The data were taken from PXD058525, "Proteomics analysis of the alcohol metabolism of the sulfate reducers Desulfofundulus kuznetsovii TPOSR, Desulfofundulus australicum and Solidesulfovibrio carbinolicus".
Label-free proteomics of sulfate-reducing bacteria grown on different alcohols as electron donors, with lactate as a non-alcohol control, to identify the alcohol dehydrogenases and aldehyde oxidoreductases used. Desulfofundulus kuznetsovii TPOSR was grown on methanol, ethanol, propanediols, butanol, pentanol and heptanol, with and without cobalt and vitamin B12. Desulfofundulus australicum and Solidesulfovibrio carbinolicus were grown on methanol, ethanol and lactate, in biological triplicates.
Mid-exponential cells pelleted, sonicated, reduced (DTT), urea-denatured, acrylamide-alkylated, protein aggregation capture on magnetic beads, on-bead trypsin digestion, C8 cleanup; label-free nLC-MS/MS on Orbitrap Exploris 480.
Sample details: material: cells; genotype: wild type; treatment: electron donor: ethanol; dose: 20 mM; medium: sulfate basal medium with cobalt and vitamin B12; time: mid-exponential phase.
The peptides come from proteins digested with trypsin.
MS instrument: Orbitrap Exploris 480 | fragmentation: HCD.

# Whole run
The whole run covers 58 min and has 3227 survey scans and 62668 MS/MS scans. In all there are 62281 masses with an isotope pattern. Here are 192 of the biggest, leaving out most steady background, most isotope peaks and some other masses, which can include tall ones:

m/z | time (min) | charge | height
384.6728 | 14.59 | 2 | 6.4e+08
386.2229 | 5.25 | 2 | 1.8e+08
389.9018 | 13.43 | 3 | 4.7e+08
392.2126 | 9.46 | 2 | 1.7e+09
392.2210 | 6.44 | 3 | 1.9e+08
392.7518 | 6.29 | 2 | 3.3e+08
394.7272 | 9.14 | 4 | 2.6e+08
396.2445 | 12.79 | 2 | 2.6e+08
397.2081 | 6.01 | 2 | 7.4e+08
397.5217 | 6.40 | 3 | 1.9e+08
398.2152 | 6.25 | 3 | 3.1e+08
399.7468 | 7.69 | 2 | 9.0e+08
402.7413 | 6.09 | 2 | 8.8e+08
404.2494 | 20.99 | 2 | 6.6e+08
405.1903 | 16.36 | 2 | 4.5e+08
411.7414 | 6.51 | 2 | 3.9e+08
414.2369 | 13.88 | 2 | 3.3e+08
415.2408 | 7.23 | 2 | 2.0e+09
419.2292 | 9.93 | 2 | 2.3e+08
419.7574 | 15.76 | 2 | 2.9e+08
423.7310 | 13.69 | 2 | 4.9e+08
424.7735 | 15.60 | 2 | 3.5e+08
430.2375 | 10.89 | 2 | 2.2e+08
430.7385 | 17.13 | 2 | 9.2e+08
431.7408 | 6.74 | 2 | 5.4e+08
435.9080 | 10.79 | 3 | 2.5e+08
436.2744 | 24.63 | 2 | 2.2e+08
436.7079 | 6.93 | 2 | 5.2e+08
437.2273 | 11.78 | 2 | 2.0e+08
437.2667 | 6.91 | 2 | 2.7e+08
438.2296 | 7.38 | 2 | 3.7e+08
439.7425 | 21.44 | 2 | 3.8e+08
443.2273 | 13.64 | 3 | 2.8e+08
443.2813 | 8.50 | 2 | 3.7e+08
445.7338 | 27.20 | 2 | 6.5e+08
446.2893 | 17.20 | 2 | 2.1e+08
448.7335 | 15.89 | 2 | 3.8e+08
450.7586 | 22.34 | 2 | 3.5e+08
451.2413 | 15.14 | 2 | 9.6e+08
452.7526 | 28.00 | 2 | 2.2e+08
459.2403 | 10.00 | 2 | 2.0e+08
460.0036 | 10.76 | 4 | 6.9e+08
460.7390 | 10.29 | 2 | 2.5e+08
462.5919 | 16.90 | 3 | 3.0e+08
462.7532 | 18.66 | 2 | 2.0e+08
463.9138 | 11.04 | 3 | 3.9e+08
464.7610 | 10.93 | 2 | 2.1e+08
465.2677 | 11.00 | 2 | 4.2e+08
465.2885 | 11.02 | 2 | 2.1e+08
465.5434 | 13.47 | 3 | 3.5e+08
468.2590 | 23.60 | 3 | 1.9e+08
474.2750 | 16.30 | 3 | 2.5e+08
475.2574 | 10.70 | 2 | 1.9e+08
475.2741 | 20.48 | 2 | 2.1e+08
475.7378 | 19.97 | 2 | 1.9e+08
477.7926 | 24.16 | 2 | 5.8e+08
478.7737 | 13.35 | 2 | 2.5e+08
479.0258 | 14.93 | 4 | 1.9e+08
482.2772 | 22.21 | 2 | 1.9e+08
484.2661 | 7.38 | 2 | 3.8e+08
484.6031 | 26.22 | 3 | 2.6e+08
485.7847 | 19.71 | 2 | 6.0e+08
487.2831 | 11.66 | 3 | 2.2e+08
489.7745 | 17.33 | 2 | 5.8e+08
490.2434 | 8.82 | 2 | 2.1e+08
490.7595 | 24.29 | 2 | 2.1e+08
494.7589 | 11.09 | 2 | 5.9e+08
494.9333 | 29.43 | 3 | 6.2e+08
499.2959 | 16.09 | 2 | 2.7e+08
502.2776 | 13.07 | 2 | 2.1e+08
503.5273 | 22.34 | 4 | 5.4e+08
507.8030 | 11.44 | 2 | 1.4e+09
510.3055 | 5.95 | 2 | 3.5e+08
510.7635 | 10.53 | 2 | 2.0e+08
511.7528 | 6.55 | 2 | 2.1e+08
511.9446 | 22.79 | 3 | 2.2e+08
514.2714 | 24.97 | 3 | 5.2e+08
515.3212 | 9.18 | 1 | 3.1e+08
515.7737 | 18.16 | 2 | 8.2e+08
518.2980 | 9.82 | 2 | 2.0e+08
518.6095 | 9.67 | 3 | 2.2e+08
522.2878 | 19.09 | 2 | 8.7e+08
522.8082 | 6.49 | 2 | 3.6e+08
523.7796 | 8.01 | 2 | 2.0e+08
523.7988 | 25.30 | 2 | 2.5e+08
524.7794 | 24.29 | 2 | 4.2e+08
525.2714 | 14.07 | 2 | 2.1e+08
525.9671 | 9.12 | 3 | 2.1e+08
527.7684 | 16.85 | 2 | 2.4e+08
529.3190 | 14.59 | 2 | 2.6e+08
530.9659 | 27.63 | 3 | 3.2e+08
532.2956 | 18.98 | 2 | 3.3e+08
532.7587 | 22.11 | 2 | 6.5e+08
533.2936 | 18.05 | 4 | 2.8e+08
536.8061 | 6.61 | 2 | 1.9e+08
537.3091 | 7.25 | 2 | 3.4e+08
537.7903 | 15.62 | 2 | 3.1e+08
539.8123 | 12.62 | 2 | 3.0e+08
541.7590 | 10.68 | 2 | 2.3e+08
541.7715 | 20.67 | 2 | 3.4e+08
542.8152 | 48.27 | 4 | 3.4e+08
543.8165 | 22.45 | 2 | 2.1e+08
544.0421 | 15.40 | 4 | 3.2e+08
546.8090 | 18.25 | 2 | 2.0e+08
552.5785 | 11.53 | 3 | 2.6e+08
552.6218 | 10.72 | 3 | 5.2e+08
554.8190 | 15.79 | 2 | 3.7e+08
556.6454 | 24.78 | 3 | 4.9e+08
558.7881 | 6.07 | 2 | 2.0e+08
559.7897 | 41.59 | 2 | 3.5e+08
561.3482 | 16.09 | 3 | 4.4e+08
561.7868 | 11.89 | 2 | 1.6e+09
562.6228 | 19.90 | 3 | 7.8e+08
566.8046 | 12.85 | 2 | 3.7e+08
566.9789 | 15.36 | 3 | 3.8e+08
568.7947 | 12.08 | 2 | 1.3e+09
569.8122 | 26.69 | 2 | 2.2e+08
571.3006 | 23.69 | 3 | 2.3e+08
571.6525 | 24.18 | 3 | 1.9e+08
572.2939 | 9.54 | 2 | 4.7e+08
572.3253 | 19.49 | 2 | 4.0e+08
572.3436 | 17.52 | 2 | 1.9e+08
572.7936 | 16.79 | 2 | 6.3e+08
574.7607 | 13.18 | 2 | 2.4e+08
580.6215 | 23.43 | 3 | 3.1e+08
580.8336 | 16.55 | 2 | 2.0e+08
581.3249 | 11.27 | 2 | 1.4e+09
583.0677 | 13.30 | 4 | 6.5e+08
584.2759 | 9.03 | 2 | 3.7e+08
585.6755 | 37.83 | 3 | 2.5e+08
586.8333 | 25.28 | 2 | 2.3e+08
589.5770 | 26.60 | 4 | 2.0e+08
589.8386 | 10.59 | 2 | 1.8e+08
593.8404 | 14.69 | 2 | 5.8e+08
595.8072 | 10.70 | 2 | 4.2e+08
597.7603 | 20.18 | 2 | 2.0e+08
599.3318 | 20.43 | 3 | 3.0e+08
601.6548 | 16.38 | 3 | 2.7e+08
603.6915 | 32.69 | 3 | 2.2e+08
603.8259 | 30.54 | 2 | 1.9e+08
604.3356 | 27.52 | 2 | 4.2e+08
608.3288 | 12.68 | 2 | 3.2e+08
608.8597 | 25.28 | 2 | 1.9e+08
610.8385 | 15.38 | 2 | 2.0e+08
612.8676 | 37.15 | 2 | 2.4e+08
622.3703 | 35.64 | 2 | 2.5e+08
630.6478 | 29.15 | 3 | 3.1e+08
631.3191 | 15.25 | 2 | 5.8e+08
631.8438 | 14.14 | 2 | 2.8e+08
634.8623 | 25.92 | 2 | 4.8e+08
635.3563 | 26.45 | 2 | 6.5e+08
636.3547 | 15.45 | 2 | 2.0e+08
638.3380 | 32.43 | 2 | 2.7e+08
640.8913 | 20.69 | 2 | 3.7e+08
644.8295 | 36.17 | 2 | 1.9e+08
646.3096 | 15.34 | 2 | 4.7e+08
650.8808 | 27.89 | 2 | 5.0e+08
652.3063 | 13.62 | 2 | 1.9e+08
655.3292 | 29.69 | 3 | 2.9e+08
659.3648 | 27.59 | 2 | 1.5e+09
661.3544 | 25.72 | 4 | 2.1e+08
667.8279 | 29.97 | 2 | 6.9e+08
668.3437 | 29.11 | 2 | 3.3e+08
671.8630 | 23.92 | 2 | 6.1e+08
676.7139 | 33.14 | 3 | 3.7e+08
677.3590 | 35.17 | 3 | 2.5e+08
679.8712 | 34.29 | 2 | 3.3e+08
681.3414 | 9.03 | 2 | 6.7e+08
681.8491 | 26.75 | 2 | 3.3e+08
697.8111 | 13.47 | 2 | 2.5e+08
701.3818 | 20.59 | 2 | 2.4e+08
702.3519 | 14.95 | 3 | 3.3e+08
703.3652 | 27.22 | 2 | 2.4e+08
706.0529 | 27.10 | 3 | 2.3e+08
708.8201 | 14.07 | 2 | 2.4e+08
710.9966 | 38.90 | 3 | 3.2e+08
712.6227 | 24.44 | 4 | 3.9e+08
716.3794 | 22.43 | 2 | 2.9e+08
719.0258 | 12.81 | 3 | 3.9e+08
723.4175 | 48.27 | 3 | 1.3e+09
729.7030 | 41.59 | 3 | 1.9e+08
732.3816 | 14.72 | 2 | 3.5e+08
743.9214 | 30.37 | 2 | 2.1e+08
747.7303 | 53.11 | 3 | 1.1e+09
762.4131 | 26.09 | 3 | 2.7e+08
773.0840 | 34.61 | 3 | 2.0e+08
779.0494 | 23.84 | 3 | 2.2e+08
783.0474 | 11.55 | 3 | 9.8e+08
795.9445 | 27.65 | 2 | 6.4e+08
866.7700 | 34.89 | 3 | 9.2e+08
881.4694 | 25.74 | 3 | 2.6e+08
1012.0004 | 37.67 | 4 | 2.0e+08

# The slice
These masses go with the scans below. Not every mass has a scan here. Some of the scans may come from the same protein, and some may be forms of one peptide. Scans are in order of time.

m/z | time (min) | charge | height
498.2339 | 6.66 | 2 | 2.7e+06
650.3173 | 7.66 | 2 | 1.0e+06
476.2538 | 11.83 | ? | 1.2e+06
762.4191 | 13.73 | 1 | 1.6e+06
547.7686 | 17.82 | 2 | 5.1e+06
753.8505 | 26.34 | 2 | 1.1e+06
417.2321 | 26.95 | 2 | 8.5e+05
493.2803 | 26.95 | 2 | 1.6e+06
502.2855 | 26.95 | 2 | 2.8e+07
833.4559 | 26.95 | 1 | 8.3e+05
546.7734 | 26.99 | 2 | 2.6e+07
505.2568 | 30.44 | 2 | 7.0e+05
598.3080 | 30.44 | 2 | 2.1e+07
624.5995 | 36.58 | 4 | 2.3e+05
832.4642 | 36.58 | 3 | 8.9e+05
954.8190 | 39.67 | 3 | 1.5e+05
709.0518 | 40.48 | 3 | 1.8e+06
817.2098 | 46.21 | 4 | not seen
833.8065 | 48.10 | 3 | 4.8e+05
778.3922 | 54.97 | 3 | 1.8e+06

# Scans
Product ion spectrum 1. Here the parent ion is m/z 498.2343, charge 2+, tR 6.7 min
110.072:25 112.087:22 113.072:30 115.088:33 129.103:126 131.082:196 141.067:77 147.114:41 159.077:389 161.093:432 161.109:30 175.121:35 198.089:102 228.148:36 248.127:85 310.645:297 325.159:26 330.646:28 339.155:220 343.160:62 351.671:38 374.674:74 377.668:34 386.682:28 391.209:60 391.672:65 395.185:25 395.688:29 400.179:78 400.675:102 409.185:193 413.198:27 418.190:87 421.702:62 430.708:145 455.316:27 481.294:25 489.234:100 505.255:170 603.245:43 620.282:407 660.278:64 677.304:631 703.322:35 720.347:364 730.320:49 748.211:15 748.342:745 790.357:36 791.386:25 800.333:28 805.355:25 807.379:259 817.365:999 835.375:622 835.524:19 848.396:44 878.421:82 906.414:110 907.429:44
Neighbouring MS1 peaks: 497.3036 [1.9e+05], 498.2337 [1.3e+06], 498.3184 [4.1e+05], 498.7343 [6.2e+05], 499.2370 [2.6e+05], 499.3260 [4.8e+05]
Peak assignments:
b8-H2O+ 817.365
b7+ 748.342
b6+ 677.304
b8+ 835.375
y2+ 161.093
b5+ 620.282
internal AS 159.077
a7+ 720.347
b5++ 310.645
a8+ 807.379
b6++ 339.155
internal AS-CO 131.082
b8-H2O++ 409.185
b4+ 505.255
b9+ 906.414
precursor-H2O++ 489.234
b8++ 418.190
y3+ 248.127
a9+ 878.421
internal AS-H2O 141.067
b7++ 374.674
b6-NH3+ 660.278
b3+ 391.209
b2+ 228.148
b6-NH3++ 330.646
Imm-R-NH3 112.087
Plausible peptides:
* RAYNDGASAA: 99%
Source protein: DEAD-box ATP-dependent RNA helicase RhpA (C3Y92_01245, A0A4P6HG71, Solidesulfovibrio carbinolicus)

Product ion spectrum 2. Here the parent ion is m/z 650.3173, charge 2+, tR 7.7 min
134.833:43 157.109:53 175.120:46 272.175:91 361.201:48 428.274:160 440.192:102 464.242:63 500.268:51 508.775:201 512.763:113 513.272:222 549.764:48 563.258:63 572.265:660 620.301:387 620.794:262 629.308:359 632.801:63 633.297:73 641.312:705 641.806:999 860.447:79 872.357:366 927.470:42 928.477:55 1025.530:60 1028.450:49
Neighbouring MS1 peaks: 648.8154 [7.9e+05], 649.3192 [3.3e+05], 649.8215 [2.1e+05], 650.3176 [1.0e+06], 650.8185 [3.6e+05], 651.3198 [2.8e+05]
Peak assignments:
precursor-NH3++ 641.806
precursor-H2O++ 641.312
b8+ 872.357
y8++ 508.775
y3+ 428.274
b4+ 440.192
y2+ 272.175
y7+ 860.447
b10++ 563.258
y1-H2O+ 157.109
y8-NH3++ 500.268
b9+ 1028.450
y1+ 175.120
Plausible peptides:
* (-17.03)-QGDRPYGDRPR: 99%
Source protein: DEAD-box ATP-dependent RNA helicase RhpA (C3Y92_01245, A0A4P6HG71, Solidesulfovibrio carbinolicus)

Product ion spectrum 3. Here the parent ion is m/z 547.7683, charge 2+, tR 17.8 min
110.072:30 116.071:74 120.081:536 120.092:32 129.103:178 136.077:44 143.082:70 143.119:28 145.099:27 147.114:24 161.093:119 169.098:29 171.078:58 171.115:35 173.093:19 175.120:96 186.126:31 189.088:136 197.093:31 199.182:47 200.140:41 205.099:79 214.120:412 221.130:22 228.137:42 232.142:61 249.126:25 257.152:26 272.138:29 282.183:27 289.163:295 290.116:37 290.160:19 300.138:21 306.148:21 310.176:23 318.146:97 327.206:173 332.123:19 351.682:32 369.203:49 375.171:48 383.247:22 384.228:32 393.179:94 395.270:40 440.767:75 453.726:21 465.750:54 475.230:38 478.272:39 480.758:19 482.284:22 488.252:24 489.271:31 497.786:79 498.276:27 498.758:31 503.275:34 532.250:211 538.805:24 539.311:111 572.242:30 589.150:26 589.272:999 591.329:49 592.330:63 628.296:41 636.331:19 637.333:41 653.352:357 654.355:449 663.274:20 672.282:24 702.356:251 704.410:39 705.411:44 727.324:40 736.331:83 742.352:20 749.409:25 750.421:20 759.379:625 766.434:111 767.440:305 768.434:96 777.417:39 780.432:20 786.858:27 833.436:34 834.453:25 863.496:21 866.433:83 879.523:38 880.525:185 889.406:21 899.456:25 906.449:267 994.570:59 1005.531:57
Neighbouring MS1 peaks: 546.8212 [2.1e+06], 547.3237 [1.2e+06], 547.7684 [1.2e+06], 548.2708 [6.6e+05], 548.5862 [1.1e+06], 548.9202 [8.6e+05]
Peak assignments:
y6+ 589.272
y8+ 759.379
Imm-F 120.081
y2+ 289.163
y9+ 906.449
y7+ 702.356
y5+ 532.250
b2+ 189.088
a2+ 161.093
b3-H2O+ 318.146
y1+ 175.120
b4+ 393.179
internal FG 205.099
b2-H2O+ 171.078
b4-H2O+ 375.171
internal GLG 228.137
y4+ 475.230
internal GL 171.115
y7++ 351.682
y6-NH3+ 572.242
y2-NH3+ 272.138
internal GL-CO 143.119
internal TF 249.126
b5-H2O+ 488.252
internal TF-CO 221.130
y9++ 453.726
internal TFG 306.148
y8-NH3+ 742.352
Plausible peptides:
* STFGLGGADNR: 99%
Source protein: DEAD-box ATP-dependent RNA helicase RhpA (C3Y92_01245, A0A4P6HG71, Solidesulfovibrio carbinolicus)
Looks chimeric with: VNLINGLHGR [z=2] - b2+ 214.120, y2+ 232.142, b3+ 327.206, y3+ 369.203, y4+ 482.284, y5+ 539.311, y6+ 653.352, y7+ 766.434, y8+ 879.523

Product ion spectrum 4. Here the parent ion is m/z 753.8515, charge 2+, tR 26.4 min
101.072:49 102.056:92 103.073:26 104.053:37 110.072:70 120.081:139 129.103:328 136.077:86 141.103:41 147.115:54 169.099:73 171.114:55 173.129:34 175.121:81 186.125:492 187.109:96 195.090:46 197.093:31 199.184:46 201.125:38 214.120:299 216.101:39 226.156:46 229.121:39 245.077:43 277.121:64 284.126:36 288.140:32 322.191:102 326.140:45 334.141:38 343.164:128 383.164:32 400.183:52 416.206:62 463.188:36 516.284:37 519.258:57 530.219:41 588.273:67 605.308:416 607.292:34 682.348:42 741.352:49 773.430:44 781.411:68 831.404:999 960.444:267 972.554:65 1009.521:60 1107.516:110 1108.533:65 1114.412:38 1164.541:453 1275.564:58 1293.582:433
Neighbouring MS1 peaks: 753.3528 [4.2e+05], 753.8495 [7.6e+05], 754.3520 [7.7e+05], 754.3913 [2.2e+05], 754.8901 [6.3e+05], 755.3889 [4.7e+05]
Peak assignments:
y7+ 831.404
a2+ 186.125
y10+ 1164.541
y11+ 1293.582
y5+ 605.308
b2+ 214.120
y8+ 960.444
Imm-F 120.081
b3+ 343.164
y9+ 1107.516
y2+ 322.191
Imm-E 102.056
y1+ 175.121
internal FE 277.121
y7++ 416.206
y11-H2O+ 1275.564
b4+ 400.183
b3-NH3+ 326.140
internal VE 229.121
internal VE-CO 201.125
internal EGF 334.141
internal EGFE 463.188
internal EPG 284.126
b2-NH3+ 197.093
Plausible peptides:
* NVEGFEPEPGEFR: 99%
Source protein: DEAD-box ATP-dependent RNA helicase RhpA (C3Y92_01245, A0A4P6HG71, Solidesulfovibrio carbinolicus)

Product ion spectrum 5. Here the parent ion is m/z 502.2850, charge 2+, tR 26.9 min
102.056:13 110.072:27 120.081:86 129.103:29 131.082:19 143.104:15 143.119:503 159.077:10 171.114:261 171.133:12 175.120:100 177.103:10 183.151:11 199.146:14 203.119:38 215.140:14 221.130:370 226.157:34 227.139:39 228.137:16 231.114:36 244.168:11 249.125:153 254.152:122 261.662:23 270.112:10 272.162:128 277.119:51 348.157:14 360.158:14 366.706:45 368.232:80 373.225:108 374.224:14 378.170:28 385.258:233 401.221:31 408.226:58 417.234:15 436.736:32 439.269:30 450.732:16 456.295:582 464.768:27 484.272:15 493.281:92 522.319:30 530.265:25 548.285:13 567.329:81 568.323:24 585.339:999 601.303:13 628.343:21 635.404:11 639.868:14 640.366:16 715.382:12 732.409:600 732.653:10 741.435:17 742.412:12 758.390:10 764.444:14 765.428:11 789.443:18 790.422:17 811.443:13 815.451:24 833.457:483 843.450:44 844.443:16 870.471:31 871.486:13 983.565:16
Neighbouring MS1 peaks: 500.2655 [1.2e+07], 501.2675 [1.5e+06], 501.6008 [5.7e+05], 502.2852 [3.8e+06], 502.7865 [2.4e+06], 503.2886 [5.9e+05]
Peak assignments:
y5+ 585.339
y6+ 732.409
y4+ 456.295
a2+ 143.119
y7+ 833.457
internal TF-CO 221.130
b2+ 171.114
y3+ 385.258
internal TF 249.125
b3+ 272.162
b3-H2O+ 254.152
y1+ 175.120
precursor-H2O++ 493.281
Imm-F 120.081
y5-H2O+ 567.329
y3-NH3+ 368.232
y7-H2O++ 408.226
internal FE 277.119
y6++ 366.706
internal TF-H2O 231.114
b4-H2O+ 401.221
y4-NH3+ 439.269
internal TFE 378.170
y8-H2O++ 464.768
b5-H2O+ 530.265
y7-H2O+ 815.451
y7++ 417.234
internal LT 215.140
internal FEA 348.157
internal TFE-H2O 360.158
b8-H2O+ 811.443
b6-H2O+ 601.303
Imm-E 102.056
y6-NH3+ 715.382
a3+ 244.168
Plausible peptides:
* GLTFEAPLR: 99%
Source protein: DNA-directed RNA polymerase subunit beta (rpoB, A0A4P6HLU9, Solidesulfovibrio carbinolicus)

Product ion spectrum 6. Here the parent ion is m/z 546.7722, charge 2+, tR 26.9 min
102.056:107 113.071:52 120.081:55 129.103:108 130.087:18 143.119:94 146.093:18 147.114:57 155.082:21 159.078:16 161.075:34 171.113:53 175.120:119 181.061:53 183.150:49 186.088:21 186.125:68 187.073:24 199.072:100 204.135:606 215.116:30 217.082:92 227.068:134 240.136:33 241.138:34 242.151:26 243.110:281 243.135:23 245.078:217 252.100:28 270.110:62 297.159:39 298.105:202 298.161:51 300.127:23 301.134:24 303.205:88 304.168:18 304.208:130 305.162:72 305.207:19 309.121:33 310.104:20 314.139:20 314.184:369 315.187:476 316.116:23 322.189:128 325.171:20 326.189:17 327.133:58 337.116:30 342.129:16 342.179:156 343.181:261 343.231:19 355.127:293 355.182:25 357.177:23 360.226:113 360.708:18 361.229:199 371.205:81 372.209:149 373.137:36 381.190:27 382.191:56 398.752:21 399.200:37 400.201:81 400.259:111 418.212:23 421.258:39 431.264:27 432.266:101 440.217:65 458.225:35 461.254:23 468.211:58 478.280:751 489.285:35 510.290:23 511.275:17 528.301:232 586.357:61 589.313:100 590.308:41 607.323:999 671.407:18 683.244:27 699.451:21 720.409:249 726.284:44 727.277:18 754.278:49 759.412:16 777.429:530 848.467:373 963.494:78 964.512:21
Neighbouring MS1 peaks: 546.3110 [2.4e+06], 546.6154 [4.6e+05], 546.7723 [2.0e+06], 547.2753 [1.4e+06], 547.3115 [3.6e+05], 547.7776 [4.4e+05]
Peak assignments:
y5+ 607.323
y4+ 478.280
y7+ 777.429
y8+ 848.467
b4-H2O+ 355.127
y6+ 720.409
b2+ 245.078
b3-H2O+ 298.105
b2-H2O+ 227.068
y2+ 322.189
y1+ 175.120
a1+ 102.056
y5-H2O+ 589.313
internal GL-CO 143.119
a2+ 217.082
y9+ 963.494
y2-NH3+ 305.162
b5-H2O+ 468.211
Imm-F 120.081
internal GL 171.113
y3+ 421.258
b4+ 373.137
internal AGL 242.151
internal DA 187.073
y4-NH3+ 461.254
internal DAGL 357.177
b3+ 316.116
internal LE 243.135
y5++ 304.168
y6++ 360.708
y7-H2O+ 759.412
internal DA-CO 159.078
Plausible peptides:
* EDAGLEGVFR: 99%
Source protein: DNA-directed RNA polymerase subunit beta (rpoB, A0A4P6HLU9, Solidesulfovibrio carbinolicus)

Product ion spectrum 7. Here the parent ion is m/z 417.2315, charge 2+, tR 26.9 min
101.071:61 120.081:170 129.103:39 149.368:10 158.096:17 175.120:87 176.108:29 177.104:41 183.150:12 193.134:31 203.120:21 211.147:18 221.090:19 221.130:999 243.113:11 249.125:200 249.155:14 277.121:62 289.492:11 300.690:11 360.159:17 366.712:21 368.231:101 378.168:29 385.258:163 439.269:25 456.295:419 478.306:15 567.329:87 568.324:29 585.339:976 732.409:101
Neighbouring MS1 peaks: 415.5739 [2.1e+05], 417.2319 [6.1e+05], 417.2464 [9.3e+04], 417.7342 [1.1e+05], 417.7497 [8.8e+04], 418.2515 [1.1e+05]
Relative to scan 5, the neutral mass is about 170.11 Da lighter. The two peak together, so the shorter may have broken off the longer in the ion source. The peaks in common include scan 5's y1+, y3+, y4+, y5+, y6+ and y6++.
Peak assignments:
a2+ 221.130
y5+ 585.339
y4+ 456.295
b2+ 249.125
Imm-F 120.081
y3+ 385.258
y3-NH3+ 368.231
y6+ 732.409
y5-H2O+ 567.329
y1+ 175.120
internal FE 277.121
b3+ 378.168
y4-NH3+ 439.269
y6++ 366.712
internal PL 211.147
b3-H2O+ 360.159
internal PL-CO 183.150
Plausible peptides:
* TFEAPLR: 99%
Source protein: DNA-directed RNA polymerase subunit beta (rpoB, A0A4P6HLU9, Solidesulfovibrio carbinolicus)

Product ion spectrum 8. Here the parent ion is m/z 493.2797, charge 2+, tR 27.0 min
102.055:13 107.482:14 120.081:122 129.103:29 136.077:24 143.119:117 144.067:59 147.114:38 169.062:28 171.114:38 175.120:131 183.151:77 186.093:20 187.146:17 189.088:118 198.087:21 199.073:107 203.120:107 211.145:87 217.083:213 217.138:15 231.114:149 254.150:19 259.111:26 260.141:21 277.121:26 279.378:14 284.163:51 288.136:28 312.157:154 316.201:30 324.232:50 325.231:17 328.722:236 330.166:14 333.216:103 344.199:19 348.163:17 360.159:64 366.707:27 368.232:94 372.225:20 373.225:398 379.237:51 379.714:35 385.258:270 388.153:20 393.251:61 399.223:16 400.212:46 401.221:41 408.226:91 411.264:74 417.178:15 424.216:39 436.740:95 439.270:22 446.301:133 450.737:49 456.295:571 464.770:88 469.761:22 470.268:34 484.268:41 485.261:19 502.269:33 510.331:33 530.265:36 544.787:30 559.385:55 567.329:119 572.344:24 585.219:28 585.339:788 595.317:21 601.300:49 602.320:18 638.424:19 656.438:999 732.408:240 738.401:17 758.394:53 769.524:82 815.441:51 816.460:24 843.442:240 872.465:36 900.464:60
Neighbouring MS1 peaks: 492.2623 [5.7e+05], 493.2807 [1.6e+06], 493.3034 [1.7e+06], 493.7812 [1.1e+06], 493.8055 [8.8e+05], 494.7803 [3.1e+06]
Against scan 5, this peptide measures about 18.01 Da lighter. The peaks in common include scan 5's b2+, y1+, y3+, y4+, y5+, y6+ and y6++. Shifted by that mass, divided by the ion's charge: scan 5's b3+ to 254.150, y7+ to 815.441, y7++ to 408.226.
Peak assignments:
y5+ 585.339
y4+ 456.295
a4+ 373.225
y3+ 385.258
y6+ 732.408
y1+ 175.120
Imm-F 120.081
y5-H2O+ 567.329
a2+ 143.119
y3-NH3+ 368.232
y7++ 408.226
y8++ 464.770
internal T(-18.01)FE 360.159
y7+ 815.441
b6+ 601.300
b4+ 401.221
b2+ 171.114
b5+ 530.265
a5+ 502.269
y6++ 366.707
y4-NH3+ 439.270
internal LT(-18.01)F 344.199
b3+ 254.150
y7-H2O++ 399.223
Imm-E 102.055
Plausible peptides:
* GLT(-18.01)FEAPLR: 90%
Source protein: DNA-directed RNA polymerase subunit beta (rpoB, A0A4P6HLU9, Solidesulfovibrio carbinolicus)

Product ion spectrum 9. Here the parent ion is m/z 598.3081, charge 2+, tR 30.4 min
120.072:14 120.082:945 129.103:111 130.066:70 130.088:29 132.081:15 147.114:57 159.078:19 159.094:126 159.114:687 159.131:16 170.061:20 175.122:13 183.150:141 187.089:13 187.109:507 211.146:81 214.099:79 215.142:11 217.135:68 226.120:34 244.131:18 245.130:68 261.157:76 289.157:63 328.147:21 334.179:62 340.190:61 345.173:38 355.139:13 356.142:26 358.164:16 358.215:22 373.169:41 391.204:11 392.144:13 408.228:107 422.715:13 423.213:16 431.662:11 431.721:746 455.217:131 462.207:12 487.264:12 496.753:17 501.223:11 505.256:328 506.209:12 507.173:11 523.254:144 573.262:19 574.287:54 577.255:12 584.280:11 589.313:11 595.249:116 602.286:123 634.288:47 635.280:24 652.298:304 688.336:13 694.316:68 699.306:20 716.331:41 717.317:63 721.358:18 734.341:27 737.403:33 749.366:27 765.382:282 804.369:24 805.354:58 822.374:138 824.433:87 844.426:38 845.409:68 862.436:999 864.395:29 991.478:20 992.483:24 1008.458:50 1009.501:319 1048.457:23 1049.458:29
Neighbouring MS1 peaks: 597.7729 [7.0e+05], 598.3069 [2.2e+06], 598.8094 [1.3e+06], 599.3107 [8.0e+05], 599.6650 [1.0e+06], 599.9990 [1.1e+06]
Peak assignments:
y7+ 862.436
Imm-F 120.082
y7++ 431.721
a2+ 159.114
b2+ 187.109
y8++ 505.256
y8+ 1009.501
y5+ 652.298
y6+ 765.382
y4+ 523.254
internal PI-CO 183.150
internal PIED 455.217
internal PIEDF 602.286
y1-H2O+ 129.103
y3+ 408.228
internal PI 211.146
y2+ 261.157
internal FP 245.130
y7-NH3+ 845.409
internal FP-CO 217.135
b3+ 334.179
internal PIE 340.190
y1+ 147.114
y5-H2O+ 634.288
internal PIEDFN 716.331
y7-H2O+ 844.426
y1-NH3+ 130.088
y8-NH3+ 992.483
internal FPI 358.215
y2-NH3+ 244.131
internal IED 358.164
y7-H2O++ 422.715
y3-NH3+ 391.204
Plausible peptides:
* SVFPIEDFNK: 99%
Source protein: DNA-directed RNA polymerase subunit beta (rpoB, A0A4P6HLU9, Solidesulfovibrio carbinolicus)

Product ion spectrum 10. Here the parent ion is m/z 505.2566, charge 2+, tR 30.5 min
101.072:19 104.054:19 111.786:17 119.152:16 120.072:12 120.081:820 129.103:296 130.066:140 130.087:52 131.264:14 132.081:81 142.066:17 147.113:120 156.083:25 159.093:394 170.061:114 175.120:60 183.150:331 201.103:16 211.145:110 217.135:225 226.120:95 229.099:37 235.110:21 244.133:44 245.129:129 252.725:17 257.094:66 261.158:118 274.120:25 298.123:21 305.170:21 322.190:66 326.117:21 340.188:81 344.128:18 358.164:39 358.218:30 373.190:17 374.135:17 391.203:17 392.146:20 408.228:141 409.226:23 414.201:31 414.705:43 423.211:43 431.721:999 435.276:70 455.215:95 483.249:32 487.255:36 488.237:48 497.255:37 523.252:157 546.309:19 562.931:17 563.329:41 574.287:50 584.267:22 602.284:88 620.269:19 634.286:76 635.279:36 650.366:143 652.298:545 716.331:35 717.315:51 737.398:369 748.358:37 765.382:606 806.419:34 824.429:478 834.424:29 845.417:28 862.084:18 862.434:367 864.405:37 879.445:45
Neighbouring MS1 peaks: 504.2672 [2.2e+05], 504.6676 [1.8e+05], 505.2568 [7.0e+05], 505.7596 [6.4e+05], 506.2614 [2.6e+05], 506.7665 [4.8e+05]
Against scan 9, the neutral mass is about 186.10 Da lighter. The two peak together, so the shorter may have broken off the longer in the ion source. Shared peaks include that scan's y1+, y2+, y3+, y4+, y5+, y6+, y7+ and y7++.
Peak assignments:
y7++ 431.721
Imm-F 120.081
y6+ 765.382
y5+ 652.298
y7+ 862.434
internal PI-CO 183.150
y1-H2O+ 129.103
a2+ 217.135
y4+ 523.252
y3+ 408.228
b2+ 245.129
y1+ 147.113
y2+ 261.158
internal PI 211.145
internal PIED 455.215
b5+ 602.284
internal PIE 340.188
y5-H2O+ 634.286
y1-NH3+ 130.087
a5+ 574.287
y2-NH3+ 244.133
y7-NH3++ 423.211
internal IED 358.164
y6-NH3+ 748.358
y5-NH3+ 635.279
b4+ 487.255
internal PIEDFN 716.331
b3+ 358.218
y7-NH3+ 845.417
b5-H2O+ 584.267
internal EDF 392.146
internal EDF-H2O 374.135
y3-NH3+ 391.203
Plausible peptides:
* FPIEDFNK: 99%
Source protein: DNA-directed RNA polymerase subunit beta (rpoB, A0A4P6HLU9, Solidesulfovibrio carbinolicus)

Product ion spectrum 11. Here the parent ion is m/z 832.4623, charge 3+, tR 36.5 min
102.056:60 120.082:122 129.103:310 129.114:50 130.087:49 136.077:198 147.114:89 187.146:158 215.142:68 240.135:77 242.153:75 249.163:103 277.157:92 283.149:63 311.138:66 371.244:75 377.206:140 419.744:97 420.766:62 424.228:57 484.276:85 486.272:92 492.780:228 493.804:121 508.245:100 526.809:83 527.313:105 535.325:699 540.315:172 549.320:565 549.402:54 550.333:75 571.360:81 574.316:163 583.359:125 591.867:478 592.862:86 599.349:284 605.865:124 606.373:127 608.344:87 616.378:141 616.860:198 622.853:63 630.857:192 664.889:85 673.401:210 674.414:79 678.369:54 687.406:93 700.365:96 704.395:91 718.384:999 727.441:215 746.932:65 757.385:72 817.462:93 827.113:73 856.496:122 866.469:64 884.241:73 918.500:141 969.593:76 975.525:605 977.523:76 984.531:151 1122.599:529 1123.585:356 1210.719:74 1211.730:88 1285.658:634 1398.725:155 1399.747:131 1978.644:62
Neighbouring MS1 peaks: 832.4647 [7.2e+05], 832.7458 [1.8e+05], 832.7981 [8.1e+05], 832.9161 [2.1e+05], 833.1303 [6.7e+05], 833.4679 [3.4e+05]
Peak assignments:
y6+ 718.384
y11+ 1285.658
y9+ 975.525
b9++ 549.320
y10+ 1122.599
y1-H2O+ 129.103
b5+ 599.349
b8++ 492.780
b6+ 727.441
Imm-Y 136.077
b9-H2O++ 540.315
a2+ 187.146
y12+ 1398.725
y8+ 918.500
y3+ 377.206
b10++ 605.865
b7+ 856.496
Imm-F 120.082
internal IY-CO 249.163
y4+ 508.245
b7-H2O++ 419.744
y6-H2O+ 700.365
y7+ 817.462
b11++ 687.406
internal IY 277.157
b4+ 486.272
y1+ 147.114
b10+ M+1 1211.730
b8-NH3++ 484.276
a5+ 571.360
internal QI 242.153
b3+ 371.244
b10+ 1210.719
b2+ 215.142
Imm-E 102.056
internal IYF 424.228
Imm-R 129.114
y1-NH3+ 130.087
Plausible peptides:
* TIRDIKEQIIYFGTVPLMTEK: 99%
Source protein: DNA-directed RNA polymerase subunit beta (rpoB, A0A4P6HLU9, Solidesulfovibrio carbinolicus)

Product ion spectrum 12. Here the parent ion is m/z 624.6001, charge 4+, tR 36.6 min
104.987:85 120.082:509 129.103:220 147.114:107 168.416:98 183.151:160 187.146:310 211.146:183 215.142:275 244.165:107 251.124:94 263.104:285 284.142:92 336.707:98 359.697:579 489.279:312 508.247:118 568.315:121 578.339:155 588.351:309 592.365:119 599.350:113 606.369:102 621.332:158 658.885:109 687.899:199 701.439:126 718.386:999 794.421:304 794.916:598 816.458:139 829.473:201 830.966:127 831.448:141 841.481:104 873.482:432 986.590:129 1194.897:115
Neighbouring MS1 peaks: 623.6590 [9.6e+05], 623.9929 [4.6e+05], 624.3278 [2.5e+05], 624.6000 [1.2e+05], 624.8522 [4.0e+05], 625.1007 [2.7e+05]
Same neutral mass as scan 11, at another charge and at about the same time. Shared peaks include scan 11's b2+, b5+, y1+, y4+ and y6+.
Peak assignments:
y6+ 718.386
y6++ 359.697
Imm-F 120.082
a2+ 187.146
b2+ 215.142
y1-H2O+ 129.103
internal PL 211.146
internal PL-CO 183.151
y5+ 621.332
b14-NH3++ 831.448
b14-H2O++ 830.966
y4+ 508.247
b5+ 599.350
y1+ 147.114
Plausible peptides:
* TIRDIKEQIIYFGTVPLMTEK: 90%
Source protein: DNA-directed RNA polymerase subunit beta (rpoB, A0A4P6HLU9, Solidesulfovibrio carbinolicus)

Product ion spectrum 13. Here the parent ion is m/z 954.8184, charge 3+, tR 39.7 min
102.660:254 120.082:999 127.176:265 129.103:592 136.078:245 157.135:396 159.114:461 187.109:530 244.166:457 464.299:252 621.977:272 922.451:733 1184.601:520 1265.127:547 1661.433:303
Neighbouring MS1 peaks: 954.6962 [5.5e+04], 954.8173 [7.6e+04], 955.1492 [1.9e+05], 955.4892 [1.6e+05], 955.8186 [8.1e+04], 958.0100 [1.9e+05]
Peak assignments:
Imm-F 120.082
y8+ 922.451
y1-H2O+ 129.103
y22++ 1265.127
b2+ 187.109
a2+ 159.114
y2+ 244.166
Imm-Y 136.078
Plausible peptides:
* SVFPIEDFNKTASLEYVSYEIGEPK: 60%
Source protein: DNA-directed RNA polymerase subunit beta (rpoB, A0A4P6HLU9, Solidesulfovibrio carbinolicus), if the peptide is right

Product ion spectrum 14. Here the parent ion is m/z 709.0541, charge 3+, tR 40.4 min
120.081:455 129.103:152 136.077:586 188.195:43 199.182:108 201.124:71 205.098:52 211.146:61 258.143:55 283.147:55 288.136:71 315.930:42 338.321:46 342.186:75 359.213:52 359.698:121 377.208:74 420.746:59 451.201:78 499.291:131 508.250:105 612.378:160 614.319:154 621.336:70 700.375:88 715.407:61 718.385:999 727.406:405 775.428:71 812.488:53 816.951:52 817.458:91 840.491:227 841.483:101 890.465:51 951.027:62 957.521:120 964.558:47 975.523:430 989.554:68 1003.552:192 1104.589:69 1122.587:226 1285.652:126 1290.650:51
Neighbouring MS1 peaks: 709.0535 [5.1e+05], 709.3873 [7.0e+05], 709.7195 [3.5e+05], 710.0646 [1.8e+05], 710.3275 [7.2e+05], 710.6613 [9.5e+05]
Relative to scan 11, the neutral mass is about 370.22 Da lighter. Recurring here: scan 11's y3+, y4+, y6+, y7+, y9+, y10+ and y11+. Moved by the same mass, divided by the ion's charge: that scan's b10+ to 840.491 (b7+ here), b10++ to 420.746 (b7++ here).
Peak assignments:
y6+ 718.385
Imm-Y 136.077
Imm-F 120.081
y9+ 975.523
b6+ 727.406
b7+ 840.491
y10+ 1122.587
b8+ 1003.552
b5+ 614.319
y1-H2O+ 129.103
internal IKEQ 499.291
y11+ 1285.652
y6++ 359.698
y9-H2O+ 957.521
y4+ 508.250
y7+ 817.458
y6-H2O+ 700.375
internal PLM 342.186
y3+ 377.208
a2+ 201.124
y5+ 621.336
y10-H2O+ 1104.589
internal PL 211.146
b7++ 420.746
y2-H2O+ 258.143
internal FG 205.098
Plausible peptides:
* DIKEQIIYFGTVPLMTEK: 99%
Source protein: DNA-directed RNA polymerase subunit beta (rpoB, A0A4P6HLU9, Solidesulfovibrio carbinolicus)

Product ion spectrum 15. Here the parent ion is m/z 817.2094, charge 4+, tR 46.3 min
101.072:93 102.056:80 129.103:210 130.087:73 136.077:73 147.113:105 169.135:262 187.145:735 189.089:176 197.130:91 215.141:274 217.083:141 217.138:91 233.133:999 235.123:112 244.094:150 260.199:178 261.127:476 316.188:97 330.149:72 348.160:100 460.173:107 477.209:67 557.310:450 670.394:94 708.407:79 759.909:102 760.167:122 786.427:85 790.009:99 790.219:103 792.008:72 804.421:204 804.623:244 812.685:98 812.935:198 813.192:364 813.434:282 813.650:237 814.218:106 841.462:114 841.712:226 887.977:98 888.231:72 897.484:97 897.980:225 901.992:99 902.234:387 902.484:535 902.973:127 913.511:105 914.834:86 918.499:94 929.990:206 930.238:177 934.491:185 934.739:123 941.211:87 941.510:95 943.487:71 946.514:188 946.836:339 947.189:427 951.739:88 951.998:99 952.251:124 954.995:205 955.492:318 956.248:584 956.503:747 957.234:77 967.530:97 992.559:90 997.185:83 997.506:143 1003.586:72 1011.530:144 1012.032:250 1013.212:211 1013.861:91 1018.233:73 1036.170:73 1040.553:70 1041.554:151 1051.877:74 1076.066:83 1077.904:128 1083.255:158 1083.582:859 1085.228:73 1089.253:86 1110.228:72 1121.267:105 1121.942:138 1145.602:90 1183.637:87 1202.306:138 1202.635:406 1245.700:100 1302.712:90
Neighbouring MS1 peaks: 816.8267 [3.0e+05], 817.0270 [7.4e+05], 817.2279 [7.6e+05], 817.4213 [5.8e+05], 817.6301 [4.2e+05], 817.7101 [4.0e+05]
Peak assignments:
a2+ 187.145
y5+ 557.310
precursor-NH3++++ M+1 813.192
y16++ M+1 955.492
b2+ 215.141
y17++ M+1 1012.032
y16++ 954.995
precursor-NH3++++ 812.935
y24+++ 946.514
y9+ 1041.554
y17++ 1011.530
y8+ 913.511
precursor-H2O++++ 812.685
y15++ 897.484
b3+ 316.188
y6+ 670.394
Imm-Q 101.072
b2-H2O+ 197.130
Imm-E 102.056
Imm-Y 136.077
b9+ 1003.586
Plausible peptides:
* TLTIPHLLNLQIDSYELFLQKDIPPTSR: 90%
Source protein: DNA-directed RNA polymerase subunit beta (rpoB, A0A4P6HLU9, Solidesulfovibrio carbinolicus)

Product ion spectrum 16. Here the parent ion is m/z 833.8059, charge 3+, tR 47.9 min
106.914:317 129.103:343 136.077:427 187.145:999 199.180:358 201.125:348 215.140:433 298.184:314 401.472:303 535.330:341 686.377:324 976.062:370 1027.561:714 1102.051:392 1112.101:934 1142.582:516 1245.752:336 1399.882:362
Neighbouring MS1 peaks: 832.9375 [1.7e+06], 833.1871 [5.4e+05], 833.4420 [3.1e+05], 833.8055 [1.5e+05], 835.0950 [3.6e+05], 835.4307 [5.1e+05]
Peak assignments:
a2+ 187.145
y8+ 1027.561
y9+ 1142.582
b2+ 215.140
Imm-Y 136.077
y1-H2O+ 129.103
y4+ 535.330
Plausible peptides:
* TLTIPHLLNLQIDSYELFLQK: 60%
Source protein: DNA-directed RNA polymerase subunit beta (rpoB, A0A4P6HLU9, Solidesulfovibrio carbinolicus), if the peptide is right

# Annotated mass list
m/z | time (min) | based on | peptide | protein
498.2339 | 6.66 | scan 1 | RAYNDGASAA | DEAD-box ATP-dependent RNA helicase RhpA (A0A4P6HG71)
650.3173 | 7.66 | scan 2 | (-17.03)-QGDRPYGDRPR | DEAD-box ATP-dependent RNA helicase RhpA (A0A4P6HG71)
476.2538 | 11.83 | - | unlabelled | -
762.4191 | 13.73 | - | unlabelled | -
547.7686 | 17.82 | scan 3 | STFGLGGADNR | DEAD-box ATP-dependent RNA helicase RhpA (A0A4P6HG71)
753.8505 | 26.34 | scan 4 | NVEGFEPEPGEFR | DEAD-box ATP-dependent RNA helicase RhpA (A0A4P6HG71)
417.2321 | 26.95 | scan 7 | TFEAPLR | rpoB
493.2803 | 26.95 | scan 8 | GLT(-18.01)FEAPLR | rpoB
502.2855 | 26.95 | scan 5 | GLTFEAPLR | rpoB
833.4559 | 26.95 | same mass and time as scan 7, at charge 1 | TFEAPLR | rpoB
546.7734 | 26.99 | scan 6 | EDAGLEGVFR | rpoB
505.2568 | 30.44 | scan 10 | FPIEDFNK | rpoB
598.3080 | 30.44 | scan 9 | SVFPIEDFNK | rpoB
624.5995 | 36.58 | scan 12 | TIRDIKEQIIYFGTVPLMTEK | rpoB
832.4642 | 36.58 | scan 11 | TIRDIKEQIIYFGTVPLMTEK | rpoB
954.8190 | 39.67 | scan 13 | SVFPIEDFNKTASLEYVSYEIGEPK (uncertain) | rpoB, if the peptide is right
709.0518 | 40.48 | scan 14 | DIKEQIIYFGTVPLMTEK | rpoB
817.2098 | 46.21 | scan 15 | TLTIPHLLNLQIDSYELFLQKDIPPTSR | rpoB
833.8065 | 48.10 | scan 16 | TLTIPHLLNLQIDSYELFLQK (uncertain) | rpoB, if the peptide is right
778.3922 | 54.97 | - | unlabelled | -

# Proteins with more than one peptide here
- Scans 1, 2, 3 and 4: 4 peptides of DEAD-box ATP-dependent RNA helicase RhpA (C3Y92_01245, A0A4P6HG71, Solidesulfovibrio carbinolicus). These scans cover residues 368-380, 410-420, 469-479 and 487-496 of its 496 residues.
- Scans 5, 6, 7, 8, 9, 10, 11, 12, 14 and 15: 8 peptides of DNA-directed RNA polymerase subunit beta (rpoB, A0A4P6HLU9, Solidesulfovibrio carbinolicus). These scans cover residues 14-61, 86-94 and 112-132 of its 1369 residues. Scans 13 and 16 may belong here too.